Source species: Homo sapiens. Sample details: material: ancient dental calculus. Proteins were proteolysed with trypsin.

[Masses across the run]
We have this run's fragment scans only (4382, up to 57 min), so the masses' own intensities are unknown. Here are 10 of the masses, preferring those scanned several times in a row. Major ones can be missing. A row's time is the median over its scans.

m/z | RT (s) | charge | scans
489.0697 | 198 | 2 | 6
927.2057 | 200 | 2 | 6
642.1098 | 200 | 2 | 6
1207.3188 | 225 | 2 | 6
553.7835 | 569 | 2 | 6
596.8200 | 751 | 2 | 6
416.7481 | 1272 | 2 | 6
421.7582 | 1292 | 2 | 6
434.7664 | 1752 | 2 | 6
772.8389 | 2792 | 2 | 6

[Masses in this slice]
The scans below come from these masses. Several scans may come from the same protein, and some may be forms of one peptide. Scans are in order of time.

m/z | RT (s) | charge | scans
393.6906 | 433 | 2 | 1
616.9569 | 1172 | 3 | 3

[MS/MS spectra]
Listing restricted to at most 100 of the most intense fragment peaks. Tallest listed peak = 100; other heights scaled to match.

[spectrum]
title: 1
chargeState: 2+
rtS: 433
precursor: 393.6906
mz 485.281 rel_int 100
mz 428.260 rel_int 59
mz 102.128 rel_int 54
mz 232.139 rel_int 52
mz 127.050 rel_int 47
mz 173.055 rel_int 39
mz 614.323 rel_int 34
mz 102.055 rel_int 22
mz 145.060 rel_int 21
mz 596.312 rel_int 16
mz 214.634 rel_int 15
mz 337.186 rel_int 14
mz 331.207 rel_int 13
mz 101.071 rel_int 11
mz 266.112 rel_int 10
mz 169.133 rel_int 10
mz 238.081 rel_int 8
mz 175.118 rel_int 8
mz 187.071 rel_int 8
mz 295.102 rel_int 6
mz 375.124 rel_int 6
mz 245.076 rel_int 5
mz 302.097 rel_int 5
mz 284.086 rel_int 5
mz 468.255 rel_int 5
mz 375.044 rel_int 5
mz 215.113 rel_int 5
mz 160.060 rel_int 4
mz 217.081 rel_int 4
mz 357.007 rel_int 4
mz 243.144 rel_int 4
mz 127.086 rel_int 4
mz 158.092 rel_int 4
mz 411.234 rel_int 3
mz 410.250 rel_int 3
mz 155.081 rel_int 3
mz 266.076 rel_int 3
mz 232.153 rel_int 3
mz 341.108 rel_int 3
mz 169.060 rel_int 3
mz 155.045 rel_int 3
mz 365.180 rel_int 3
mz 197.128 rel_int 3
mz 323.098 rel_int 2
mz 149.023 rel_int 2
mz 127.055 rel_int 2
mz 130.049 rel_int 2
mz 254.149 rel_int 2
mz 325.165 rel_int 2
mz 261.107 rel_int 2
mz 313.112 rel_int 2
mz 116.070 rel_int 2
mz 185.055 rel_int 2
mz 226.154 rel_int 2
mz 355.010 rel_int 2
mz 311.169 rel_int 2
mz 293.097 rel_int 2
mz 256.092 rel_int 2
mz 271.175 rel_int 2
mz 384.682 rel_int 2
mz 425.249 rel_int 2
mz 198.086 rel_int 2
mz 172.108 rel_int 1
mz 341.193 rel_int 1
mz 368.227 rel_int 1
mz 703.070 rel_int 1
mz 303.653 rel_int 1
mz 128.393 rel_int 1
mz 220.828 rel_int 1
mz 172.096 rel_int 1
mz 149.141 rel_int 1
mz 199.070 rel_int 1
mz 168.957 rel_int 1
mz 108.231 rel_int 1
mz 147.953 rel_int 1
Ion assignments:
| m/z | ion |
|---|---|
| 127.086 | internal-GP-CO |
| 145.060 | a2 |
| 155.045 | b2-H2O |
| 155.081 | internal-GP |
| 158.092 | y1-NH3 |
| 169.133 | internal-PV-CO |
| 173.055 | b2 |
| 175.118 | y1 |
| 187.071 | internal-Q[Deamidated]G |
| 197.128 | internal-PV |
| 214.634 | y4^2+ |
| 215.113 | y2-NH3 |
| 217.081 | internal-DQ[Deamidated]-CO |
| 232.139 | y2 |
| 243.144 | y5^2+ |
| 245.076 | internal-DQ[Deamidated] |
| 254.149 | internal-GPV |
| 284.086 | b3-H2O |
| 302.097 | b3 |
| 311.169 | internal-GPVG |
| 331.207 | y3 |
| 341.108 | b4-H2O |
| 365.180 | y7^2+ |
| 384.682 | precursor-H2O^2+ |
| 410.250 | y4-H2O |
| 411.234 | y4-NH3 |
| 428.260 | y4 |
| 468.255 | y5-NH3 |
| 485.281 | y5 |
| 614.323 | y6 |
Assignment: GDQ[Deamidated]GPVGR
Probability: 0.99

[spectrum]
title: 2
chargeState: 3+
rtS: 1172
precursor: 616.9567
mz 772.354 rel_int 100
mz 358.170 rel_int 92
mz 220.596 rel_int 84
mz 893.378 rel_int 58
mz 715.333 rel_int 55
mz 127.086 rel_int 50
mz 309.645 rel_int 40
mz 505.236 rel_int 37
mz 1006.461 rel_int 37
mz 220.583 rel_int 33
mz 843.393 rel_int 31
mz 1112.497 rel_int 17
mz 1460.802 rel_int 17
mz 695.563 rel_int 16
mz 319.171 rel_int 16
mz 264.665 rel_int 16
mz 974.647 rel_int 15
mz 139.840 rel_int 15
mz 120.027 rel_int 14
Ion assignments:
| m/z | ion |
|---|---|
| 127.086 | a2 |
| 309.645 | y6^2+ |
| 319.171 | y3 |
| 358.170 | y7^2+ |
| 505.236 | y5 |
| 715.333 | y7 |
| 772.354 | y8 |
| 843.393 | y9 |
| 893.378 | b10 |
| 1006.461 | b11 |
Assignment: GPP[Oxidation]GPM[Oxidation]GPP[Oxidation]GLAGPP[Oxidation]GESGR
Probability: 0.10
Not ruled out: GPP[Oxidation]GP[Oxidation]MGPP[Oxidation]GLAGPP[Oxidation]GESGR - 0.05; GPP[Oxidation]GPMGP[Oxidation]P[Oxidation]GLAGPP[Oxidation]GESGR - 0.05; GP[Oxidation]P[Oxidation]GPMGPP[Oxidation]GLAGPP[Oxidation]GESGR - 0.05; something else - 0.75

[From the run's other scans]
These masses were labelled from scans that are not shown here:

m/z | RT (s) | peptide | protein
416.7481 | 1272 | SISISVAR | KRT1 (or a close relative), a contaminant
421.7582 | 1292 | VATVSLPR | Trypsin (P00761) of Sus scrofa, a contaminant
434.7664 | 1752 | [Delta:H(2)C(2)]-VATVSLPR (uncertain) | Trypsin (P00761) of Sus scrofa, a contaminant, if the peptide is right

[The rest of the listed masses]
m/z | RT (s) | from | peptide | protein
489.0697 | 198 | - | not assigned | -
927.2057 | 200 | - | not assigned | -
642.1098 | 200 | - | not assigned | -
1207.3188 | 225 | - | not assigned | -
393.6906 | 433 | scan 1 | GDQ[Deamidated]GPVGR | COL1A2
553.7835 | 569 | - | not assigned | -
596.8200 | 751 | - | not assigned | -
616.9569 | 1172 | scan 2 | GPP[Oxidation]GPM[Oxidation]GPP[Oxidation]GLAGPP[Oxidation]GESGR (only a guess) | COL1A1, if the peptide is right
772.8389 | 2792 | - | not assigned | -